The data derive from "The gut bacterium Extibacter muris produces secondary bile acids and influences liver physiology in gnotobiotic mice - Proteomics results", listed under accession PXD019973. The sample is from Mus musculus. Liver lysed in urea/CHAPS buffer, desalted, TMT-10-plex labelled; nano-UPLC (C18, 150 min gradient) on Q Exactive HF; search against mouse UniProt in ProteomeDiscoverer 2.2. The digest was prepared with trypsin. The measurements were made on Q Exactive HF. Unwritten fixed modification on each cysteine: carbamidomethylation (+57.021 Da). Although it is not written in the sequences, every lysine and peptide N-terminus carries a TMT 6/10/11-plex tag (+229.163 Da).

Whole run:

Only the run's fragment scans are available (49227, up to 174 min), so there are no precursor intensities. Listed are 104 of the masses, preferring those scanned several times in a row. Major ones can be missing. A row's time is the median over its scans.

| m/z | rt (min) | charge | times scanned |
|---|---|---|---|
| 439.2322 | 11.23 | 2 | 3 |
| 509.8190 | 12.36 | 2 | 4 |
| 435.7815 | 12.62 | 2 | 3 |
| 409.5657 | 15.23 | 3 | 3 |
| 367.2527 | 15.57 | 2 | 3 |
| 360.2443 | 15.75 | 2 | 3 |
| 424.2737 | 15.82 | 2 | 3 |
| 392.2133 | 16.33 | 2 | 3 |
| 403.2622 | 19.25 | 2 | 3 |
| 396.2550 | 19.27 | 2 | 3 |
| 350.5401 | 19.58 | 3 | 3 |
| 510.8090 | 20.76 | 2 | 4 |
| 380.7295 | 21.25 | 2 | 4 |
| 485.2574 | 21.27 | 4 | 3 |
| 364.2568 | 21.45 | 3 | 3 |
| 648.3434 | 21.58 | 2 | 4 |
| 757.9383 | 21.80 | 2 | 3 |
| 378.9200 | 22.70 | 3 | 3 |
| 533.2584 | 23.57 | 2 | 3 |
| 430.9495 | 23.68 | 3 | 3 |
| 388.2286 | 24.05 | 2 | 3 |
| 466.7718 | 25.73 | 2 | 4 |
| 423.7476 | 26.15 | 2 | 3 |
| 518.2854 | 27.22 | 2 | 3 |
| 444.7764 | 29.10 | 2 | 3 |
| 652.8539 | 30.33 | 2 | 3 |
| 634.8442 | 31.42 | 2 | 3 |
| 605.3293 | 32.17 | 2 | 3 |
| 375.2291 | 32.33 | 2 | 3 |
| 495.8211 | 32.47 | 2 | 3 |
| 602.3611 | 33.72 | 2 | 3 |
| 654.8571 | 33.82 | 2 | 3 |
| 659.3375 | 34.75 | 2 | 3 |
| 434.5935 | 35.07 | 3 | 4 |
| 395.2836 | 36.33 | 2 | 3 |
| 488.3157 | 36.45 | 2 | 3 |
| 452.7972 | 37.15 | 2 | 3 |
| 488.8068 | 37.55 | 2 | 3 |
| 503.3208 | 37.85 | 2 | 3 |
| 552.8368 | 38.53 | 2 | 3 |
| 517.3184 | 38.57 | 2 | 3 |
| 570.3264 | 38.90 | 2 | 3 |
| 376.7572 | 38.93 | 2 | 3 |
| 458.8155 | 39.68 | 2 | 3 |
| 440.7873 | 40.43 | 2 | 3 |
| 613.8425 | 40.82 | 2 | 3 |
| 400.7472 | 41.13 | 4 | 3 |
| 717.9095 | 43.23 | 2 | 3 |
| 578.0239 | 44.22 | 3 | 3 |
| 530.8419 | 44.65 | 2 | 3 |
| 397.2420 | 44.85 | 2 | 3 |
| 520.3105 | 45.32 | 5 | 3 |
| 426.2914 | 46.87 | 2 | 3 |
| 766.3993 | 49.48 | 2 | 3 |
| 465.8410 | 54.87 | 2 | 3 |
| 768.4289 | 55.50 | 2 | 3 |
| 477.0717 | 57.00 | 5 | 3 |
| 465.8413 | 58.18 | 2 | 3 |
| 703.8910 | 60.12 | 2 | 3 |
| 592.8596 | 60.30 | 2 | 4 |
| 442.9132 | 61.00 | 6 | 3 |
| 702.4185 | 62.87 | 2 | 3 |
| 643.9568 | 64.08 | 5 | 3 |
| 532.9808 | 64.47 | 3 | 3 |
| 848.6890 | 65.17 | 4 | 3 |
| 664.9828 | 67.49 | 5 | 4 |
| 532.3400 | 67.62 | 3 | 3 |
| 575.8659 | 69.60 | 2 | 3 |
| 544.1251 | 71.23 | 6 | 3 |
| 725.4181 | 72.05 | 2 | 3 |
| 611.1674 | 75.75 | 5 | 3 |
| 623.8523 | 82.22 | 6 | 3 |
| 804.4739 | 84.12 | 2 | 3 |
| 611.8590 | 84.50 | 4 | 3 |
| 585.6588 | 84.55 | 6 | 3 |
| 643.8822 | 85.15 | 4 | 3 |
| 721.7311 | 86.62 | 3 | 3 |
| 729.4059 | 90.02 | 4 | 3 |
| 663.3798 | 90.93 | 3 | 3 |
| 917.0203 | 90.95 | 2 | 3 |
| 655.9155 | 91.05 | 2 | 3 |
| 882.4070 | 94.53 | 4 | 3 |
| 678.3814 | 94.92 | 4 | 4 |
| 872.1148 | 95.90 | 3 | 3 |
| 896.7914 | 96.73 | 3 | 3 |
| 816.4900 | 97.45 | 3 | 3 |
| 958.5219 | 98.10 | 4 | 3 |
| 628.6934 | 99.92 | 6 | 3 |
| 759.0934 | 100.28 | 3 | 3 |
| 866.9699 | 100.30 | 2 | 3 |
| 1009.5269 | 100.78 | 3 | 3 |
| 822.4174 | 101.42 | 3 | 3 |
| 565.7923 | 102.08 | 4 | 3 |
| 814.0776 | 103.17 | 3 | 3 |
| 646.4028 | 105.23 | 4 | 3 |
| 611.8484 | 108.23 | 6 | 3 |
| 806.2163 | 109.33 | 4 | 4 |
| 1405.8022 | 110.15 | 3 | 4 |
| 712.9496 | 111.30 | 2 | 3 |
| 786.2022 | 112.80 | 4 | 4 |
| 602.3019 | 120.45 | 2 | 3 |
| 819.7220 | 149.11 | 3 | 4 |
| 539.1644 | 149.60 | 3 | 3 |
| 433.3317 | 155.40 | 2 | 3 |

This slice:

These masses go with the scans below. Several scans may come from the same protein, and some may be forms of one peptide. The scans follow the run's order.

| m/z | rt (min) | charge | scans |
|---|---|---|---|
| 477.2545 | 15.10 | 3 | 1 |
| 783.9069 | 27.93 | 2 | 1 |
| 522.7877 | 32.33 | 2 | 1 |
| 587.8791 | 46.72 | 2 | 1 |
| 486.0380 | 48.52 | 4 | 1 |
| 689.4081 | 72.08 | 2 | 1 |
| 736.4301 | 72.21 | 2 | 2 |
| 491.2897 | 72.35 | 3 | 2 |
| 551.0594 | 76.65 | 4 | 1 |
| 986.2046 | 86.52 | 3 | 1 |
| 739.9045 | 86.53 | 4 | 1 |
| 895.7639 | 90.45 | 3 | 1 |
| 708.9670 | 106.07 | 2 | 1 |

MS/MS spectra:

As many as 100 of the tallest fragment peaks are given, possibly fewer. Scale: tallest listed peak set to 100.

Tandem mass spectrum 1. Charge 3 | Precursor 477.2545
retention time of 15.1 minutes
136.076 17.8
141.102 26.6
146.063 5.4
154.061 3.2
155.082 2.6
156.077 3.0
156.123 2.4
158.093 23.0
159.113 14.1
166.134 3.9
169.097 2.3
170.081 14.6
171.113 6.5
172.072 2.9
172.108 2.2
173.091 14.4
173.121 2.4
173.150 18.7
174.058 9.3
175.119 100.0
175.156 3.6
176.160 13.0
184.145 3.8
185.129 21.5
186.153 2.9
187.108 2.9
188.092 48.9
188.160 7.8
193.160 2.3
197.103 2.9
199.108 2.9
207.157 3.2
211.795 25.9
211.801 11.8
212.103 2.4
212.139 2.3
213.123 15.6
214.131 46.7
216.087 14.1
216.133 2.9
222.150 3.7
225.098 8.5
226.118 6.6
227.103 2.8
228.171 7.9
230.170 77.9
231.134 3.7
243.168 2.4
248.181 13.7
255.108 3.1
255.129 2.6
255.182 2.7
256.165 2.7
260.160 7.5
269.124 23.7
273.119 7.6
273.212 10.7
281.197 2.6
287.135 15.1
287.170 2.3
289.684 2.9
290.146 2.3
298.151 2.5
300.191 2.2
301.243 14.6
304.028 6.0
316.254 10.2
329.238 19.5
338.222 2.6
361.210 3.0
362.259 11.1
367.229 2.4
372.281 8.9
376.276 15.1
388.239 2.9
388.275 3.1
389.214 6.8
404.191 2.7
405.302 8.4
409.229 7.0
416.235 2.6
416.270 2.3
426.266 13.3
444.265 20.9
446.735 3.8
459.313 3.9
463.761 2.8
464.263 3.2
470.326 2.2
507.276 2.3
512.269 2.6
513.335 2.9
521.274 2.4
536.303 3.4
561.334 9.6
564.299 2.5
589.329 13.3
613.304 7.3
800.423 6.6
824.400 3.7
Fragment annotation:
| m/z | ion |
|---|---|
| 175.119 | y(1) +R |
| 290.146 | y(2) +D |
| 389.214 | y(3) +V |
| 613.304 | y(5) +HS |
| 824.400 | y(7) +PN |
| 222.150 | b(2) 2+ +GR |
| 409.229 | b(5) 2+ +YPN |
| 521.274 | b(7) 2+ +HS |
| 158.093 | y(1)-NH3 |
| 273.119 | y(2)-NH3 |
| 298.151 | y(5)-H2O 2+ |
| 404.191 | y(7)-NH3 2+ |
| 426.266 | b(2)-NH3 |
| 589.329 | b(3)-NH3 |
| 800.423 | b(5)-NH3 |
| 512.269 | b(7)-H2O 2+ |
| 136.076 | imm Y |
| 230.170 | intact tag |
What it could be:
1. GRYPNHSVDR	almost certain
Source protein: Scaffold attachment factor B1 (Safb, D3YXK2)

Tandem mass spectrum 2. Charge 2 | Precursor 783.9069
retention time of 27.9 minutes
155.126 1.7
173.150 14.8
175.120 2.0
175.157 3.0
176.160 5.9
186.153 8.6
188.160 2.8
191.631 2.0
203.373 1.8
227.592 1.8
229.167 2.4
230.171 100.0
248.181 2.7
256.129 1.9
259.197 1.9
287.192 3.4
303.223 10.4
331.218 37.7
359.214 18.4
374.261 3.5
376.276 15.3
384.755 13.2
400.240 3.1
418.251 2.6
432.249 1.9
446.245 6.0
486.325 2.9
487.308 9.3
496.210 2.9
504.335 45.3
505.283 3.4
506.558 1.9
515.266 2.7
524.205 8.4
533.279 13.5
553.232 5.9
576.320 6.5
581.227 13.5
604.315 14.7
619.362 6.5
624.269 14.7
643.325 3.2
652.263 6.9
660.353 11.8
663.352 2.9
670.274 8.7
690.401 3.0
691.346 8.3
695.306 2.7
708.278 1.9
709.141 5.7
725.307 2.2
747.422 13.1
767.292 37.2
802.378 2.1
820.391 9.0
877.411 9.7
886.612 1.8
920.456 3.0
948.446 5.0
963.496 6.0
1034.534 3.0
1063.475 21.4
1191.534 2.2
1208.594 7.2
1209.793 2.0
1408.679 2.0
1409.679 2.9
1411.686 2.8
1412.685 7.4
Fragment annotation:
| m/z | ion |
|---|---|
| 376.276 | y(1) +K |
| 504.335 | y(2) +Q |
| 619.362 | y(3) +D |
| 690.401 | y(4) +A |
| 747.422 | y(5) +G |
| 963.496 | y(7) +SE |
| 1034.534 | y(8) +A |
| 1208.594 | y(10) +SS |
| 359.214 | b(1) +E |
| 446.245 | b(2) +S |
| 533.279 | b(3) +S |
| 604.315 | b(4) +A |
| 691.346 | b(5) +S |
| 820.391 | b(6) +E |
| 877.411 | b(7) +G |
| 948.446 | b(8) +A |
| 1063.475 | b(9) +D |
| 1191.534 | b(10) +Q |
| 486.325 | y(2)-H2O |
| 487.308 | y(2)-NH3 |
| 515.266 | b(3)-H2O |
| 802.378 | b(6)-H2O |
| 331.218 | a(1) |
| 418.251 | a(2) |
| 505.283 | a(3) |
| 576.320 | a(4) |
| 663.352 | a(5) |
| 920.456 | a(8) |
| 230.171 | intact tag |
What it could be:
1. ESSASEGADQK	almost certain
Source protein: Scaffold attachment factor B1 (Safb, D3YXK2) (or a close relative)

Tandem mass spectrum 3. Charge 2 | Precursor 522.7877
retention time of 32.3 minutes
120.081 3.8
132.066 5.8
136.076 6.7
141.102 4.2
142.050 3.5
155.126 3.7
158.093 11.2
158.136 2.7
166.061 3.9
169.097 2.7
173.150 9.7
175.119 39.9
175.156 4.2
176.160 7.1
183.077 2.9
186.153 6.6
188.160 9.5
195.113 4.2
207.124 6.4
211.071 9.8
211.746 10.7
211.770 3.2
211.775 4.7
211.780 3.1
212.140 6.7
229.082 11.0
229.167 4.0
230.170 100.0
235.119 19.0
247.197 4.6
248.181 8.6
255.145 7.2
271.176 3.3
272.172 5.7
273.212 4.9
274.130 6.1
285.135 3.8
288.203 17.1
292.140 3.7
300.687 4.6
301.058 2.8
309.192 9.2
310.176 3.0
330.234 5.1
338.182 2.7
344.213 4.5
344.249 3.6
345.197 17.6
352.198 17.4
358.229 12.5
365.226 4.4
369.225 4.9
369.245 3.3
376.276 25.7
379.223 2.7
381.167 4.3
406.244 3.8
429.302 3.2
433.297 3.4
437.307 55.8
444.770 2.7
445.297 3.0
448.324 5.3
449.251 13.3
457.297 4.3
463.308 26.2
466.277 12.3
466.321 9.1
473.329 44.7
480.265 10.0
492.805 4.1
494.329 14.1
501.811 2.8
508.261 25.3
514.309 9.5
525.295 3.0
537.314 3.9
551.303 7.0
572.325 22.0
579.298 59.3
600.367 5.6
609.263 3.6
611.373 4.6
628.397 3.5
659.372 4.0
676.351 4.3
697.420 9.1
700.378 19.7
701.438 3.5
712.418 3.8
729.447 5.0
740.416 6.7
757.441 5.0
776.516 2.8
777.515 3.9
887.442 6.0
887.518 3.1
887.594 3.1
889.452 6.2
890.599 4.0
Fragment annotation:
| m/z | ion |
|---|---|
| 175.119 | y(1) +R |
| 272.172 | y(2) +P |
| 369.225 | y(3) +P |
| 466.277 | y(4) +P |
| 537.314 | y(5) +A |
| 700.378 | y(6) +Y |
| 345.197 | b(1) +D |
| 508.261 | b(2) +Y |
| 579.298 | b(3) +A |
| 676.351 | b(4) +P |
| 158.093 | y(1)-NH3 |
| 255.145 | y(2)-NH3 |
| 352.198 | y(3)-NH3 |
| 449.251 | y(4)-NH3 |
| 480.265 | a(2) |
| 551.303 | a(3) |
| 136.076 | imm Y |
| 230.170 | intact tag |
What it could be:
1. DYAPPPR	almost certain
Source protein: RNA binding motif protein, X-linked-like-1 (Rbmxl1, Q91VM5) (or a close relative)

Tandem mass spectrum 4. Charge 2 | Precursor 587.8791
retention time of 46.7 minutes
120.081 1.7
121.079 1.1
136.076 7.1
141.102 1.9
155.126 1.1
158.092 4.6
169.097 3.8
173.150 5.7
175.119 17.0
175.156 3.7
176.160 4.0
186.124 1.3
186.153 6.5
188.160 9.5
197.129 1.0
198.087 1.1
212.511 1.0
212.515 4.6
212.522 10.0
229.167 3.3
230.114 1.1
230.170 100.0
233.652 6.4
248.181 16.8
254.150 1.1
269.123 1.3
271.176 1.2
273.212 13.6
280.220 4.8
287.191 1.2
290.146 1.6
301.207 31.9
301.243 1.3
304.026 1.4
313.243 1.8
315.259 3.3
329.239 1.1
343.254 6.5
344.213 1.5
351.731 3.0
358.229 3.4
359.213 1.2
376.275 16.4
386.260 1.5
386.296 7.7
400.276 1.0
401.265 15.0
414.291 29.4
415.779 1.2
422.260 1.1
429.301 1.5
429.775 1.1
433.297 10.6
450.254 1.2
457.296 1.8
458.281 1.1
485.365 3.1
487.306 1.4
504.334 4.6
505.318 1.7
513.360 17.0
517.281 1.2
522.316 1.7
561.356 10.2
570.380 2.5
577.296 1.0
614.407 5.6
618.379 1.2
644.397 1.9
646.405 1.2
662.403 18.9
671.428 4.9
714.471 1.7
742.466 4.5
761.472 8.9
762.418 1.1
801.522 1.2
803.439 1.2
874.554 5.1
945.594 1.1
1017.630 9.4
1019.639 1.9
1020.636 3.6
Fragment annotation:
| m/z | ion |
|---|---|
| 376.275 | y(1) +K |
| 433.297 | y(2) +G |
| 504.334 | y(3) +A |
| 561.356 | y(4) +G |
| 662.403 | y(5) +T |
| 761.472 | y(6) +V |
| 874.554 | y(7) +L |
| 301.207 | b(1) +A |
| 414.291 | b(2) +L |
| 513.360 | b(3) +V |
| 614.407 | b(4) +T |
| 671.428 | b(5) +G |
| 742.466 | b(6) +A |
| 487.306 | y(3)-NH3 |
| 644.397 | y(5)-H2O |
| 273.212 | a(1) |
| 386.296 | a(2) |
| 485.365 | a(3) |
| 714.471 | a(6) |
| 230.114 | internal TGA |
| 230.170 | intact tag |
What it could be:
1. ALVTGAGK	almost certain
Source protein: L-xylulose reductase (Dcxr, Q91X52) (or a close relative)

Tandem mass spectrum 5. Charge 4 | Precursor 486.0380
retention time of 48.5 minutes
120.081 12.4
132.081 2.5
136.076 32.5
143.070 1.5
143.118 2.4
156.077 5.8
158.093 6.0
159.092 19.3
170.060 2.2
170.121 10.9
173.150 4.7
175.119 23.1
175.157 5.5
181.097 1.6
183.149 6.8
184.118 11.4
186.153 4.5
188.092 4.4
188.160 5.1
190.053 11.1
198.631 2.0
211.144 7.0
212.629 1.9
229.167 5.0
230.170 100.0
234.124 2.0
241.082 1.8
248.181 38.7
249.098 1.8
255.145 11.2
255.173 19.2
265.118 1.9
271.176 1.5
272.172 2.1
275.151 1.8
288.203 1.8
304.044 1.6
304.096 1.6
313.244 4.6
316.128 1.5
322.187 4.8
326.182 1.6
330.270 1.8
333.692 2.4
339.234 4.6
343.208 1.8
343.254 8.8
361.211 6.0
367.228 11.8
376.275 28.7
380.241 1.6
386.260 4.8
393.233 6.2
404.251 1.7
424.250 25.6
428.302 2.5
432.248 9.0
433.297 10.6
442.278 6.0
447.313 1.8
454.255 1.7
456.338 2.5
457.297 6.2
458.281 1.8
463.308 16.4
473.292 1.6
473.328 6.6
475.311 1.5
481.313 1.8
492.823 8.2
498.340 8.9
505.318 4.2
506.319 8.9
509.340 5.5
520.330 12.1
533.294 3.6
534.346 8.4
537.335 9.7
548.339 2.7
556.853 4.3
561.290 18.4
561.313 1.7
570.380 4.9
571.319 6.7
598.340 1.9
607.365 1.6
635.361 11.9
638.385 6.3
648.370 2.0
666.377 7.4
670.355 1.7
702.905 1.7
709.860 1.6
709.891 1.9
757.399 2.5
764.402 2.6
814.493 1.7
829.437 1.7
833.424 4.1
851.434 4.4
Fragment annotation:
| m/z | ion |
|---|---|
| 175.119 | y(1) +R |
| 288.203 | y(2) +L |
| 498.340 | y(4) +PL |
| 428.302 | y(5) 2+ +K |
| 492.823 | y(6) 2+ +E |
| 556.853 | y(7) 2+ +Q |
| 638.385 | y(8) 2+ +Y |
| 702.905 | y(9) 2+ +E |
| 367.228 | b(1) +H |
| 184.118 | b(1) 2+ |
| 424.250 | b(2) +G |
| 212.629 | b(2) 2+ |
| 537.335 | b(3) +I |
| 666.377 | b(4) +E |
| 333.692 | b(4) 2+ |
| 829.437 | b(5) +Y |
| 158.093 | y(1)-NH3 |
| 271.176 | y(2)-NH3 |
| 481.313 | y(4)-NH3 |
| 548.339 | y(7)-NH3 2+ |
| 648.370 | b(4)-H2O |
| 339.234 | a(1) |
| 509.340 | a(3) |
| 136.076 | imm Y |
| 230.170 | intact tag |
What it could be:
1. HGIEYQEKPLLR	almost certain
Source protein: Acyl-CoA 6-desaturase (Fads2, Q9Z0R9)

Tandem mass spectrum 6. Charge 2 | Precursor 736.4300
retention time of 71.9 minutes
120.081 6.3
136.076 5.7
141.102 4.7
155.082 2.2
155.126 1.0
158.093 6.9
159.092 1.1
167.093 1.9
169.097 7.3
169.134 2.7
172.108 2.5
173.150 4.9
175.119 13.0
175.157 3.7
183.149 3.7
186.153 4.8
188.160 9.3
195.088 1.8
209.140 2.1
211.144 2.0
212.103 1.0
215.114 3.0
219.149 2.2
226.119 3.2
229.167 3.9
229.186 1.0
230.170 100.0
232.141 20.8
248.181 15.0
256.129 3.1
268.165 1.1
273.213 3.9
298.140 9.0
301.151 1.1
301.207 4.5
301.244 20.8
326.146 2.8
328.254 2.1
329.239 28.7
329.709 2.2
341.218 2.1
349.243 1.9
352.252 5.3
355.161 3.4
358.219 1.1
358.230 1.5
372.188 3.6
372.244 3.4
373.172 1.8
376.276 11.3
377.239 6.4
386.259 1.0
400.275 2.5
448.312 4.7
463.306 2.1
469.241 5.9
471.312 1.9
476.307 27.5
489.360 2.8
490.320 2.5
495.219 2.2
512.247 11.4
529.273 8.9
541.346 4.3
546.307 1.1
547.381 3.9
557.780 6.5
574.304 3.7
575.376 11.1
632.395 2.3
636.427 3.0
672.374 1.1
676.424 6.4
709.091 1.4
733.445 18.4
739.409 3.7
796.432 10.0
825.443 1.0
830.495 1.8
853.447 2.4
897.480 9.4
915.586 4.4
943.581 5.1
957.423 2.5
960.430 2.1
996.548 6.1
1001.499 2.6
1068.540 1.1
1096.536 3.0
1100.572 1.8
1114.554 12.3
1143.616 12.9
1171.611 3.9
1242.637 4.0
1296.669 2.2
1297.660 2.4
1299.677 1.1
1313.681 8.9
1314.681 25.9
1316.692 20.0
Fragment annotation:
| m/z | ion |
|---|---|
| 175.119 | y(1) +R |
| 232.141 | y(2) +G |
| 529.273 | y(5) +PAE |
| 739.409 | y(7) +PL |
| 796.432 | y(8) +G |
| 897.480 | y(9) +T |
| 996.548 | y(10) +V |
| 1143.616 | y(11) +F |
| 329.239 | b(1) +V |
| 476.307 | b(2) +F |
| 575.376 | b(3) +V |
| 676.424 | b(4) +T |
| 733.445 | b(5) +G |
| 830.495 | b(6) +P |
| 943.581 | b(7) +L |
| 158.093 | y(1)-NH3 |
| 215.114 | y(2)-NH3 |
| 512.247 | y(5)-NH3 |
| 301.244 | a(1) |
| 448.312 | a(2) |
| 547.381 | a(3) |
| 915.586 | a(7) |
| 256.129 | internal TGP |
| 268.165 | internal GPL |
| 298.140 | internal PAE |
| 355.161 | internal PAEG |
| 120.081 | imm F |
| 230.170 | intact tag |
What it could be:
1. VFVTGPLPAEGR	almost certain
Source protein: Glyoxylate reductase/hydroxypyruvate reductase (Grhpr, Q91Z53)

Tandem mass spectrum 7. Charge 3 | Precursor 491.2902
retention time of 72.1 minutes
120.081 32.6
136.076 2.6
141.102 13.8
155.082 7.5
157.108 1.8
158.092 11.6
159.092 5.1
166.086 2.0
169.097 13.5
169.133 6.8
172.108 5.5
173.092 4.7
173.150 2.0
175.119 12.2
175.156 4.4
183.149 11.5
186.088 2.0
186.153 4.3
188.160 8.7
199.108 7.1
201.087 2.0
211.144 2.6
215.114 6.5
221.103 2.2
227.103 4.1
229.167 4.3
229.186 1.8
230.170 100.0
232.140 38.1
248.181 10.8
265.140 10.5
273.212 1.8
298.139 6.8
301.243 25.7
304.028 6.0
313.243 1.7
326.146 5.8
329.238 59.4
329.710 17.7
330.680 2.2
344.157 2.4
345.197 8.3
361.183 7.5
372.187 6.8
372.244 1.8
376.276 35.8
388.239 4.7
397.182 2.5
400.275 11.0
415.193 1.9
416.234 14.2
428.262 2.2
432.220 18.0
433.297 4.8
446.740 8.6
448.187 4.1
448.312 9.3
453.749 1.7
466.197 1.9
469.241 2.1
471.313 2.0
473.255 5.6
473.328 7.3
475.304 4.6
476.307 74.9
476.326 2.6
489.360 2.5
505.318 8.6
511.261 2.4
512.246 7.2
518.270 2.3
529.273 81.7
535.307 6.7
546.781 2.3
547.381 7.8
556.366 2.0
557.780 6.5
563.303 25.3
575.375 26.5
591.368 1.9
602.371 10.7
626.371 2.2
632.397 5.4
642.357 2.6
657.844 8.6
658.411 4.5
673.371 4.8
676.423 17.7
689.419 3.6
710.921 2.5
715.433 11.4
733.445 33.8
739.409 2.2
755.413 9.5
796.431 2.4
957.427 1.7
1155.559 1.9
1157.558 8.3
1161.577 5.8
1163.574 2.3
The same neutral mass as scan 6, in a different charge state and at about the same time. Recurring here: scan 6's b(3), b(4), b(5), y(1), y(2), y(5), y(7) and y(8).
Fragment annotation:
| m/z | ion |
|---|---|
| 175.119 | y(1) +R |
| 232.140 | y(2) +G |
| 361.183 | y(3) +E |
| 432.220 | y(4) +A |
| 529.273 | y(5) +P |
| 265.140 | y(5) 2+ |
| 642.357 | y(6) +L |
| 739.409 | y(7) +P |
| 796.431 | y(8) +G |
| 329.238 | b(1) +V |
| 476.307 | b(2) +F |
| 575.375 | b(3) +V |
| 676.423 | b(4) +T |
| 733.445 | b(5) +G |
| 157.108 | y(1)-H2O |
| 158.092 | y(1)-NH3 |
| 215.114 | y(2)-NH3 |
| 344.157 | y(3)-NH3 |
| 415.193 | y(4)-NH3 |
| 511.261 | y(5)-H2O |
| 512.246 | y(5)-NH3 |
| 563.303 | y(11)-H2O 2+ |
| 658.411 | b(4)-H2O |
| 715.433 | b(5)-H2O |
| 301.243 | a(1) |
| 448.312 | a(2) |
| 547.381 | a(3) |
| 141.102 | internal PA-CO |
| 155.082 | internal GP |
| 169.097 | internal PA |
| 173.092 | internal AE-CO |
| 183.149 | internal PL-CO |
| 201.087 | internal AE |
| 211.144 | internal PL |
| 298.139 | internal PAE |
| 120.081 | imm F |
| 230.170 | intact tag |
What it could be:
1. VFVTGPLPAEGR	highly likely
Source protein: Glyoxylate reductase/hydroxypyruvate reductase (Grhpr, Q91Z53)

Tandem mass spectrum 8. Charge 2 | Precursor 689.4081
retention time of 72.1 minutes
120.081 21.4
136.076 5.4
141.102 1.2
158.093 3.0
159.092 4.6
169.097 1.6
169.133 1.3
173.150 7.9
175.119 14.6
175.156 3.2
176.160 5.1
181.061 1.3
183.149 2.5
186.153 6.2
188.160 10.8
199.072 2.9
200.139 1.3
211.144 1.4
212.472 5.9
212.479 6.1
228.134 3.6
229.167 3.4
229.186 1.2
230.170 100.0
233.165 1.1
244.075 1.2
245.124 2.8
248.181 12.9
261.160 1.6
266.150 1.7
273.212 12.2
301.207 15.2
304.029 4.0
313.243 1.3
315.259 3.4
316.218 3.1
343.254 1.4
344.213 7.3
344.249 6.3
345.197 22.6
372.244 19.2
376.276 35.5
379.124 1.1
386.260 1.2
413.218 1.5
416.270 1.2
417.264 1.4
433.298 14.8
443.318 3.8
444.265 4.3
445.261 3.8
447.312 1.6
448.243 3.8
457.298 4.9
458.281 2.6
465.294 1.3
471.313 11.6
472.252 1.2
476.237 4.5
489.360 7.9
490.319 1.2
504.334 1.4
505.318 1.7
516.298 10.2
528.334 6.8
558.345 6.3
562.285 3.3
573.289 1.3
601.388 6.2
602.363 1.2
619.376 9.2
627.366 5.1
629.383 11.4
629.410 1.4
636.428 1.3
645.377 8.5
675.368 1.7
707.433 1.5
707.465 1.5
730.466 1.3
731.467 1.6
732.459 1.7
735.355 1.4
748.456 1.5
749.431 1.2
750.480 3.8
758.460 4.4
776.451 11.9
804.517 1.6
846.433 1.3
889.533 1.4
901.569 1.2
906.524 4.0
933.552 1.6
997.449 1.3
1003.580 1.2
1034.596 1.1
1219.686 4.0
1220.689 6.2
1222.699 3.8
Fragment annotation:
| m/z | ion |
|---|---|
| 175.119 | y(1) +R |
| 602.363 | y(5) |
| 749.431 | y(6) +F |
| 933.552 | y(8) +AI |
| 1034.596 | y(9) +T |
| 344.213 | b(1) +N |
| 445.261 | b(2) +T |
| 516.298 | b(3) +A |
| 629.383 | b(4) +I |
| 776.451 | b(5) +F |
| 889.533 | b(6) +I |
| 1003.580 | b(7) +N |
| 158.093 | y(1)-NH3 |
| 245.124 | y(2)-NH3 |
| 472.252 | y(4)-NH3 |
| 316.218 | a(1) |
| 417.264 | a(2) |
| 601.388 | a(4) |
| 748.456 | a(5) |
| 120.081 | imm F |
| 230.170 | intact tag |
What it could be:
1. NTAIFINISR	almost certain
Source protein: Glyoxylate reductase/hydroxypyruvate reductase (Grhpr, Q91Z53)

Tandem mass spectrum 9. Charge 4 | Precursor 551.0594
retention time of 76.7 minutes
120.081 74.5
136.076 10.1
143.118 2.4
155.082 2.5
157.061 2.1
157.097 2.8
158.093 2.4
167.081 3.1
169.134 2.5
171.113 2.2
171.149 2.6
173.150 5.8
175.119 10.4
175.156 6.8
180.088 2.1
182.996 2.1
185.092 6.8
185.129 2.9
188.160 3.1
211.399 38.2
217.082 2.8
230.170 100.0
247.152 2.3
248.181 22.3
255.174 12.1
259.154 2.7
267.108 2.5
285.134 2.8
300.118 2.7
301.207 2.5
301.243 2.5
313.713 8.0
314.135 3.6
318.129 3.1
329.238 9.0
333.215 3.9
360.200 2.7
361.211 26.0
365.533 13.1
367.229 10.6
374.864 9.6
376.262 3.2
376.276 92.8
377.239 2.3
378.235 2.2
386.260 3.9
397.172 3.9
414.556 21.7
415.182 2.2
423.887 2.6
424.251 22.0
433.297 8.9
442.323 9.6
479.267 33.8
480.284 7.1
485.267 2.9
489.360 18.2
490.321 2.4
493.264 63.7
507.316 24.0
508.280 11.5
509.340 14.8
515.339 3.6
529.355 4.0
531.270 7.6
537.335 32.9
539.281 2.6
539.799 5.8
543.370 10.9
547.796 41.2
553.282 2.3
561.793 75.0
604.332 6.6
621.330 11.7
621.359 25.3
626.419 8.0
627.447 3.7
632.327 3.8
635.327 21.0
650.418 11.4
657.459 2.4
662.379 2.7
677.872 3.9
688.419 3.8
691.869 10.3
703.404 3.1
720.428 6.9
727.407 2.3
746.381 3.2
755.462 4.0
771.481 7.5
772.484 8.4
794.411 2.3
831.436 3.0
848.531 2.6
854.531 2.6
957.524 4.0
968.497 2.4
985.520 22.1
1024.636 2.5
Fragment annotation:
| m/z | ion |
|---|---|
| 376.276 | y(1) +K |
| 507.316 | y(2) +M |
| 621.359 | y(3) +N |
| 720.428 | y(4) +V |
| 377.239 | b(1) +F |
| 662.379 | b(3) +RE |
| 985.520 | b(5) +WH |
| 493.264 | b(5) 2+ |
| 561.793 | b(6) 2+ +H |
| 374.864 | b(6) 3+ |
| 635.327 | b(7) 2+ +F |
| 423.887 | b(7) 3+ |
| 691.869 | b(8) 2+ +L |
| 604.332 | y(3)-NH3 |
| 703.404 | y(4)-NH3 |
| 831.436 | b(4)-NH3 |
| 968.497 | b(5)-NH3 |
| 553.282 | b(6)-NH3 2+ |
| 957.524 | a(5) |
| 120.081 | imm F |
| 230.170 | intact tag |
What it could be:
1. FREWHHFLVVNMK	almost certain
Source protein: Phosphatidylethanolamine-binding protein 1 (Pebp1, P70296)
Another precursor seems to contribute: HGLLPSETIAVVEHIK, 4+, precursor 551.08. Ions: b(2) 424.251, y(2) 489.360, b(3) 537.335, y(3) 626.419, b(4) 650.418, y(4) 755.462, y(5) 854.531, y(7) 1024.636

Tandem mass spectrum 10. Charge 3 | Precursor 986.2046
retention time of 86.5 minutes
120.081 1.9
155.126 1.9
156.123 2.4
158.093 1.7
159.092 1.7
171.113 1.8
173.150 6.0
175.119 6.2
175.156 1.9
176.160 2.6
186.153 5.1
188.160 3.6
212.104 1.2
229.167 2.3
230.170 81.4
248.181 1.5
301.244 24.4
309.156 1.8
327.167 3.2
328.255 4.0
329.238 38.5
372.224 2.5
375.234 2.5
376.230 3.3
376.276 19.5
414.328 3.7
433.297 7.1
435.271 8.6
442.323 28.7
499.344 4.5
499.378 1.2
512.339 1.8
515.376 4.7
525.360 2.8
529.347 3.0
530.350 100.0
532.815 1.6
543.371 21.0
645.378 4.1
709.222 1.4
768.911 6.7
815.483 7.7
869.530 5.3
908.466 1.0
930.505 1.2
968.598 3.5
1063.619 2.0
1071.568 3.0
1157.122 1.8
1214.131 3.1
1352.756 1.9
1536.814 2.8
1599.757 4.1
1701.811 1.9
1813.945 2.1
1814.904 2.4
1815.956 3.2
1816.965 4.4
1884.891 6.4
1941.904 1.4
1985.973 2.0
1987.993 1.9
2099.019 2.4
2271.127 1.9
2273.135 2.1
Fragment annotation:
| m/z | ion |
|---|---|
| 376.276 | y(1) +K |
| 433.297 | y(2) +G |
| 530.350 | y(3) +P |
| 645.378 | y(4) +D |
| 815.483 | y(6) +GL |
| 930.505 | y(7) +D |
| 329.238 | b(1) +V |
| 442.323 | b(2) +L |
| 543.371 | b(3) +T |
| 869.530 | b(6) +PTQ |
| 968.598 | b(7) +V |
| 1071.568 | b(17) 2+ |
| 1214.131 | b(20) 2+ +GLD |
| 512.339 | y(3)-H2O |
| 525.360 | b(3)-H2O |
| 1352.756 | b(10)-NH3 |
| 301.244 | a(1) |
| 414.328 | a(2) |
| 515.376 | a(3) |
| 171.113 | internal GL |
| 309.156 | internal PTQ-H2O |
| 327.167 | internal PTQ |
| 159.092 | imm W |
| 230.170 | intact tag |
What it could be:
1. VLTPTQVMNRPSSISWDGLDPGK	almost certain
Source protein: Phosphatidylethanolamine-binding protein 1 (Pebp1, P70296)
Another precursor seems to contribute: AKFEELNMDLFR, 2+, precursor 986.04. Ions: y(1) 175.119, y(3) 435.271, y(7) 908.466, b(5) 1063.619, b(9) 1536.814

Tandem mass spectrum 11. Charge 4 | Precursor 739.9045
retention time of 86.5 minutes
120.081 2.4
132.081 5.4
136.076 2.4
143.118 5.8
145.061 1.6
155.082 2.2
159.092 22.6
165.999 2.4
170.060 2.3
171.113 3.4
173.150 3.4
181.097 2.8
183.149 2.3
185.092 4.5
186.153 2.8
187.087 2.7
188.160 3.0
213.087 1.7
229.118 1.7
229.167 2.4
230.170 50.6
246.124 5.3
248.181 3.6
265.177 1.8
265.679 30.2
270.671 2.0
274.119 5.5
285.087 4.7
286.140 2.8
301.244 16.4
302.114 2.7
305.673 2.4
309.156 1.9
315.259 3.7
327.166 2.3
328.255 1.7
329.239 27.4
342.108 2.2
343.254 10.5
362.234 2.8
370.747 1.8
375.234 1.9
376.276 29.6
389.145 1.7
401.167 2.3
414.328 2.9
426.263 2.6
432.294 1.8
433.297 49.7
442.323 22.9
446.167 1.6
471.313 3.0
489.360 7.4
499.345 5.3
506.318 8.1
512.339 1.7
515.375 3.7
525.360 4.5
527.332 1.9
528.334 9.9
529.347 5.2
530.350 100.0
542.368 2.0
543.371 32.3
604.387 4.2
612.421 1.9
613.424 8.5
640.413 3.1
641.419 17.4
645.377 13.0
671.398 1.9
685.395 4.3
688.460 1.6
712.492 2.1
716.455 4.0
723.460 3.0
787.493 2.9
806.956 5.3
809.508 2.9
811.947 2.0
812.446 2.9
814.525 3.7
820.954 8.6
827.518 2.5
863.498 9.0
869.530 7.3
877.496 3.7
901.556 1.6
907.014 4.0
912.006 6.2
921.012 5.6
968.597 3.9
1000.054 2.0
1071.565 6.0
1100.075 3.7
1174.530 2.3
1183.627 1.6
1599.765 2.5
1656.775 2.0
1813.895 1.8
Same neutral mass as scan 10, at another charge and at about the same time. The peaks in common include that scan's b(3), b(6), b(7), b(17) 2+, y(1), y(2), y(3) and y(4).
Fragment annotation:
| m/z | ion |
|---|---|
| 376.276 | y(1) +K |
| 433.297 | y(2) +G |
| 530.350 | y(3) +P |
| 265.679 | y(3) 2+ |
| 645.377 | y(4) +D |
| 329.239 | b(1) +V |
| 442.323 | b(2) +L |
| 543.371 | b(3) +T |
| 869.530 | b(6) +PTQ |
| 968.597 | b(7) +V |
| 685.395 | b(10) 2+ +MNR |
| 820.954 | b(13) 2+ +PSS |
| 877.496 | b(14) 2+ +I |
| 921.012 | b(15) 2+ +S |
| 1071.565 | b(17) 2+ +WD |
| 1100.075 | b(18) 2+ +G |
| 512.339 | y(3)-H2O |
| 525.360 | b(3)-H2O |
| 723.460 | b(5)-H2O |
| 811.947 | b(13)-H2O 2+ |
| 812.446 | b(13)-NH3 2+ |
| 912.006 | b(15)-H2O 2+ |
| 301.244 | a(1) |
| 414.328 | a(2) |
| 515.375 | a(3) |
| 143.118 | internal GL-CO |
| 155.082 | internal PG |
| 171.113 | internal GL |
| 185.092 | internal PS |
| 213.087 | internal DP |
| 229.118 | internal LD |
| 246.124 | internal SW-CO |
| 274.119 | internal SW |
| 286.140 | internal DGL |
| 302.114 | internal WD |
| 309.156 | internal PTQ-H2O |
| 327.166 | internal PTQ |
| 389.145 | internal SWD |
| 401.167 | internal DGLD |
| 446.167 | internal SWDG |
| 159.092 | imm W |
| 230.170 | intact tag |
What it could be:
1. VLTPTQVMNRPSSISWDGLDPGK	almost certain
Source protein: Phosphatidylethanolamine-binding protein 1 (Pebp1, P70296)

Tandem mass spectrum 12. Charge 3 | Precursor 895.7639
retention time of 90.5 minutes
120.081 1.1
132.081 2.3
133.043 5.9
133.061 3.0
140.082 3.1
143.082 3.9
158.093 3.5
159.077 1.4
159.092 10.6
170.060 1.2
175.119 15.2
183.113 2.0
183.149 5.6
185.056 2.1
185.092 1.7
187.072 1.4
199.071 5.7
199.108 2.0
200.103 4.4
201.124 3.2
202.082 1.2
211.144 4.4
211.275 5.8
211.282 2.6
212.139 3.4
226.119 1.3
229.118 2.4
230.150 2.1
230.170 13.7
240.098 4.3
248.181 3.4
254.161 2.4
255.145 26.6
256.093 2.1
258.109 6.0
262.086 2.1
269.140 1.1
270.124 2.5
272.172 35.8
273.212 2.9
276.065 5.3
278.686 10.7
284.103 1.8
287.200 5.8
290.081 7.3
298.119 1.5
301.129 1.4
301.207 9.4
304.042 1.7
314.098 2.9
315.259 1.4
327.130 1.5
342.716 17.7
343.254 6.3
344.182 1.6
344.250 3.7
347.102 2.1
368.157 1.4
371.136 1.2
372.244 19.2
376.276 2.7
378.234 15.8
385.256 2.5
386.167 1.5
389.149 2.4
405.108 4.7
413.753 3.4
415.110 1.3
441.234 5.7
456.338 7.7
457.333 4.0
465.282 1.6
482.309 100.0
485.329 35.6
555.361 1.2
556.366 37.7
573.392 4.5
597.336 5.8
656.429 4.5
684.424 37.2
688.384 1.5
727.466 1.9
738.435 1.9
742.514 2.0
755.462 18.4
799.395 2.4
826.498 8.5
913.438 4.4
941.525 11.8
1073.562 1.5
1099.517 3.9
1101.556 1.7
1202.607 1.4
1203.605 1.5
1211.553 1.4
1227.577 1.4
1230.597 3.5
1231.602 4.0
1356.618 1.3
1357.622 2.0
Fragment annotation:
| m/z | ion |
|---|---|
| 175.119 | y(1) +R |
| 272.172 | y(2) +P |
| 385.256 | y(3) +I |
| 482.309 | y(4) +P |
| 597.336 | y(5) +D |
| 799.395 | y(7) +SD |
| 913.438 | y(8) +N |
| 1099.517 | y(9) +W |
| 1227.577 | y(10) +Q |
| 1356.618 | y(11) +E |
| 301.207 | b(1) +A |
| 372.244 | b(2) +A |
| 485.329 | b(3) +L |
| 556.366 | b(4) +A |
| 684.424 | b(5) +Q |
| 755.462 | b(6) +A |
| 826.498 | b(7) +A |
| 941.525 | b(8) +D |
| 1101.556 | b(9) +C |
| 1230.597 | b(10) +E |
| 158.093 | y(1)-NH3 |
| 254.161 | y(2)-H2O |
| 255.145 | y(2)-NH3 |
| 465.282 | y(4)-NH3 |
| 738.435 | b(6)-NH3 |
| 273.212 | a(1) |
| 344.250 | a(2) |
| 457.333 | a(3) |
| 656.429 | a(5) |
| 727.466 | a(6) |
| 1073.562 | a(9) |
| 1202.607 | a(10) |
| 143.082 | internal AA |
| 159.077 | internal AD-CO |
| 183.149 | internal PI-CO |
| 187.072 | internal AD |
| 200.103 | internal AQ |
| 201.124 | internal EV-CO |
| 202.082 | internal NS |
| 211.144 | internal PI |
| 229.118 | internal EV |
| 240.098 | internal EQ-H2O |
| 258.109 | internal EQ |
| 262.086 | internal CE-CO |
| 276.065 | internal DC |
| 290.081 | internal CE |
| 301.129 | internal WN |
| 347.102 | internal ADC |
| 371.136 | internal CEV-H2O |
| 386.167 | internal QAAD |
| 389.149 | internal CEV |
| 405.108 | internal DCE |
| 133.043 | imm C(cam) |
| 159.092 | imm W |
| 230.170 | intact tag |
| 1203.605 | a(10) iso1 |
| 1231.602 | b(10) iso1 |
| 1357.622 | y(11) iso1 |
What it could be:
1. AALAQAADCEVEQWNSDDPIPR	almost certain
Source protein: Glyoxylate reductase/hydroxypyruvate reductase (Grhpr, Q91Z53)

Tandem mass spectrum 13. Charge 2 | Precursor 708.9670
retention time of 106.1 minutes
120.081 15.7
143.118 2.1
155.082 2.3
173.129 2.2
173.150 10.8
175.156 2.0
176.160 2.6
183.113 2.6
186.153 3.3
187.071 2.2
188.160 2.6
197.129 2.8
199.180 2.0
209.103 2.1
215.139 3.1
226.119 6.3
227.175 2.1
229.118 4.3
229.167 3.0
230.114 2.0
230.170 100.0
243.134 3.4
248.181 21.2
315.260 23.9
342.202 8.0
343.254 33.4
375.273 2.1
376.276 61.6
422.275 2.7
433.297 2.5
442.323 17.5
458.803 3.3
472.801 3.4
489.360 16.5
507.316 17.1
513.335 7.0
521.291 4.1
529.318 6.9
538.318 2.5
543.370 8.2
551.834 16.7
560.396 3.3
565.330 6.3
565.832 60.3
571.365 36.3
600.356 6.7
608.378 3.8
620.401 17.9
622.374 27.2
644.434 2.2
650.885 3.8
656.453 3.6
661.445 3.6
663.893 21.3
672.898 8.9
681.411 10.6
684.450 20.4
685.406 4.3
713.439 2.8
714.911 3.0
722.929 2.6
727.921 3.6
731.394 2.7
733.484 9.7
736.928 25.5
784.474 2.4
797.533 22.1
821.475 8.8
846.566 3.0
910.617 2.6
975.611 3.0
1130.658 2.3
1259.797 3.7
Fragment annotation:
| m/z | ion |
|---|---|
| 376.276 | y(1) +K |
| 507.316 | y(2) +M |
| 620.401 | y(3) +L |
| 733.484 | y(4) +L |
| 846.566 | y(5) +I |
| 975.611 | y(6) +E |
| 343.254 | b(1) +I |
| 442.323 | b(2) +V |
| 571.365 | b(3) +E |
| 684.450 | b(4) +I |
| 797.533 | b(5) +L |
| 910.617 | b(6) +L |
| 315.260 | a(1) |
| 543.370 | a(3) |
| 656.453 | a(4) |
| 342.202 | internal VEI |
| 230.170 | intact tag |
What it could be:
1. IVEILLMK	almost certain
Source protein: RNA binding motif protein, X-linked-like-1 (Rbmxl1, Q91VM5)

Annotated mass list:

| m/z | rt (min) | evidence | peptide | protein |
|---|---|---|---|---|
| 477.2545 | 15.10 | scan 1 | GRYPNHSVDR | Safb |
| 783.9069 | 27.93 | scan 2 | ESSASEGADQK | Safb (or a close relative) |
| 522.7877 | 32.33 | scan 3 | DYAPPPR | Rbmxl1 (or a close relative) |
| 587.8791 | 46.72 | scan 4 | ALVTGAGK | Dcxr (or a close relative) |
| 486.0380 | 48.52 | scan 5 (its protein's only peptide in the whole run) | HGIEYQEKPLLR | Fads2 (rests on one peptide) |
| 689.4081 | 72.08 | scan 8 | NTAIFINISR | Grhpr |
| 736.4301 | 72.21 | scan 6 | VFVTGPLPAEGR | Grhpr |
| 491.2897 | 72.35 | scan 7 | VFVTGPLPAEGR | Grhpr |
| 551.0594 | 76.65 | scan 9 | FREWHHFLVVNMK | Pebp1 |
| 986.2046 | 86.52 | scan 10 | VLTPTQVMNRPSSISWDGLDPGK | Pebp1 |
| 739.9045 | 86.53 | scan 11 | VLTPTQVMNRPSSISWDGLDPGK | Pebp1 |
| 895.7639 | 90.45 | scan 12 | AALAQAADCEVEQWNSDDPIPR | Grhpr |
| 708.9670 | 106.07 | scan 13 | IVEILLMK | Rbmxl1 |

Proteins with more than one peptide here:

- Scans 1 and 2: 2 peptides of Scaffold attachment factor B1 (Safb, D3YXK2). These scans cover residues 393-403 and 777-786 of its 937 residues. 1 of the peptides could also come from a close relative.
- Scans 3 and 13: 2 peptides of RNA binding motif protein, X-linked-like-1 (Rbmxl1, Q91VM5). These scans cover residues 34-41 and 230-236 of its 388 residues. 1 of the peptides could also come from a close relative.
- Scans 6, 7, 8 and 12: 3 peptides of Glyoxylate reductase/hydroxypyruvate reductase (Grhpr, Q91Z53). These scans cover residues 9-42 and 236-245 of its 328 residues.
- Scans 9, 10 and 11: 2 peptides of Phosphatidylethanolamine-binding protein 1 (Pebp1, P70296). These scans cover residues 40-62 and 81-93 of its 187 residues.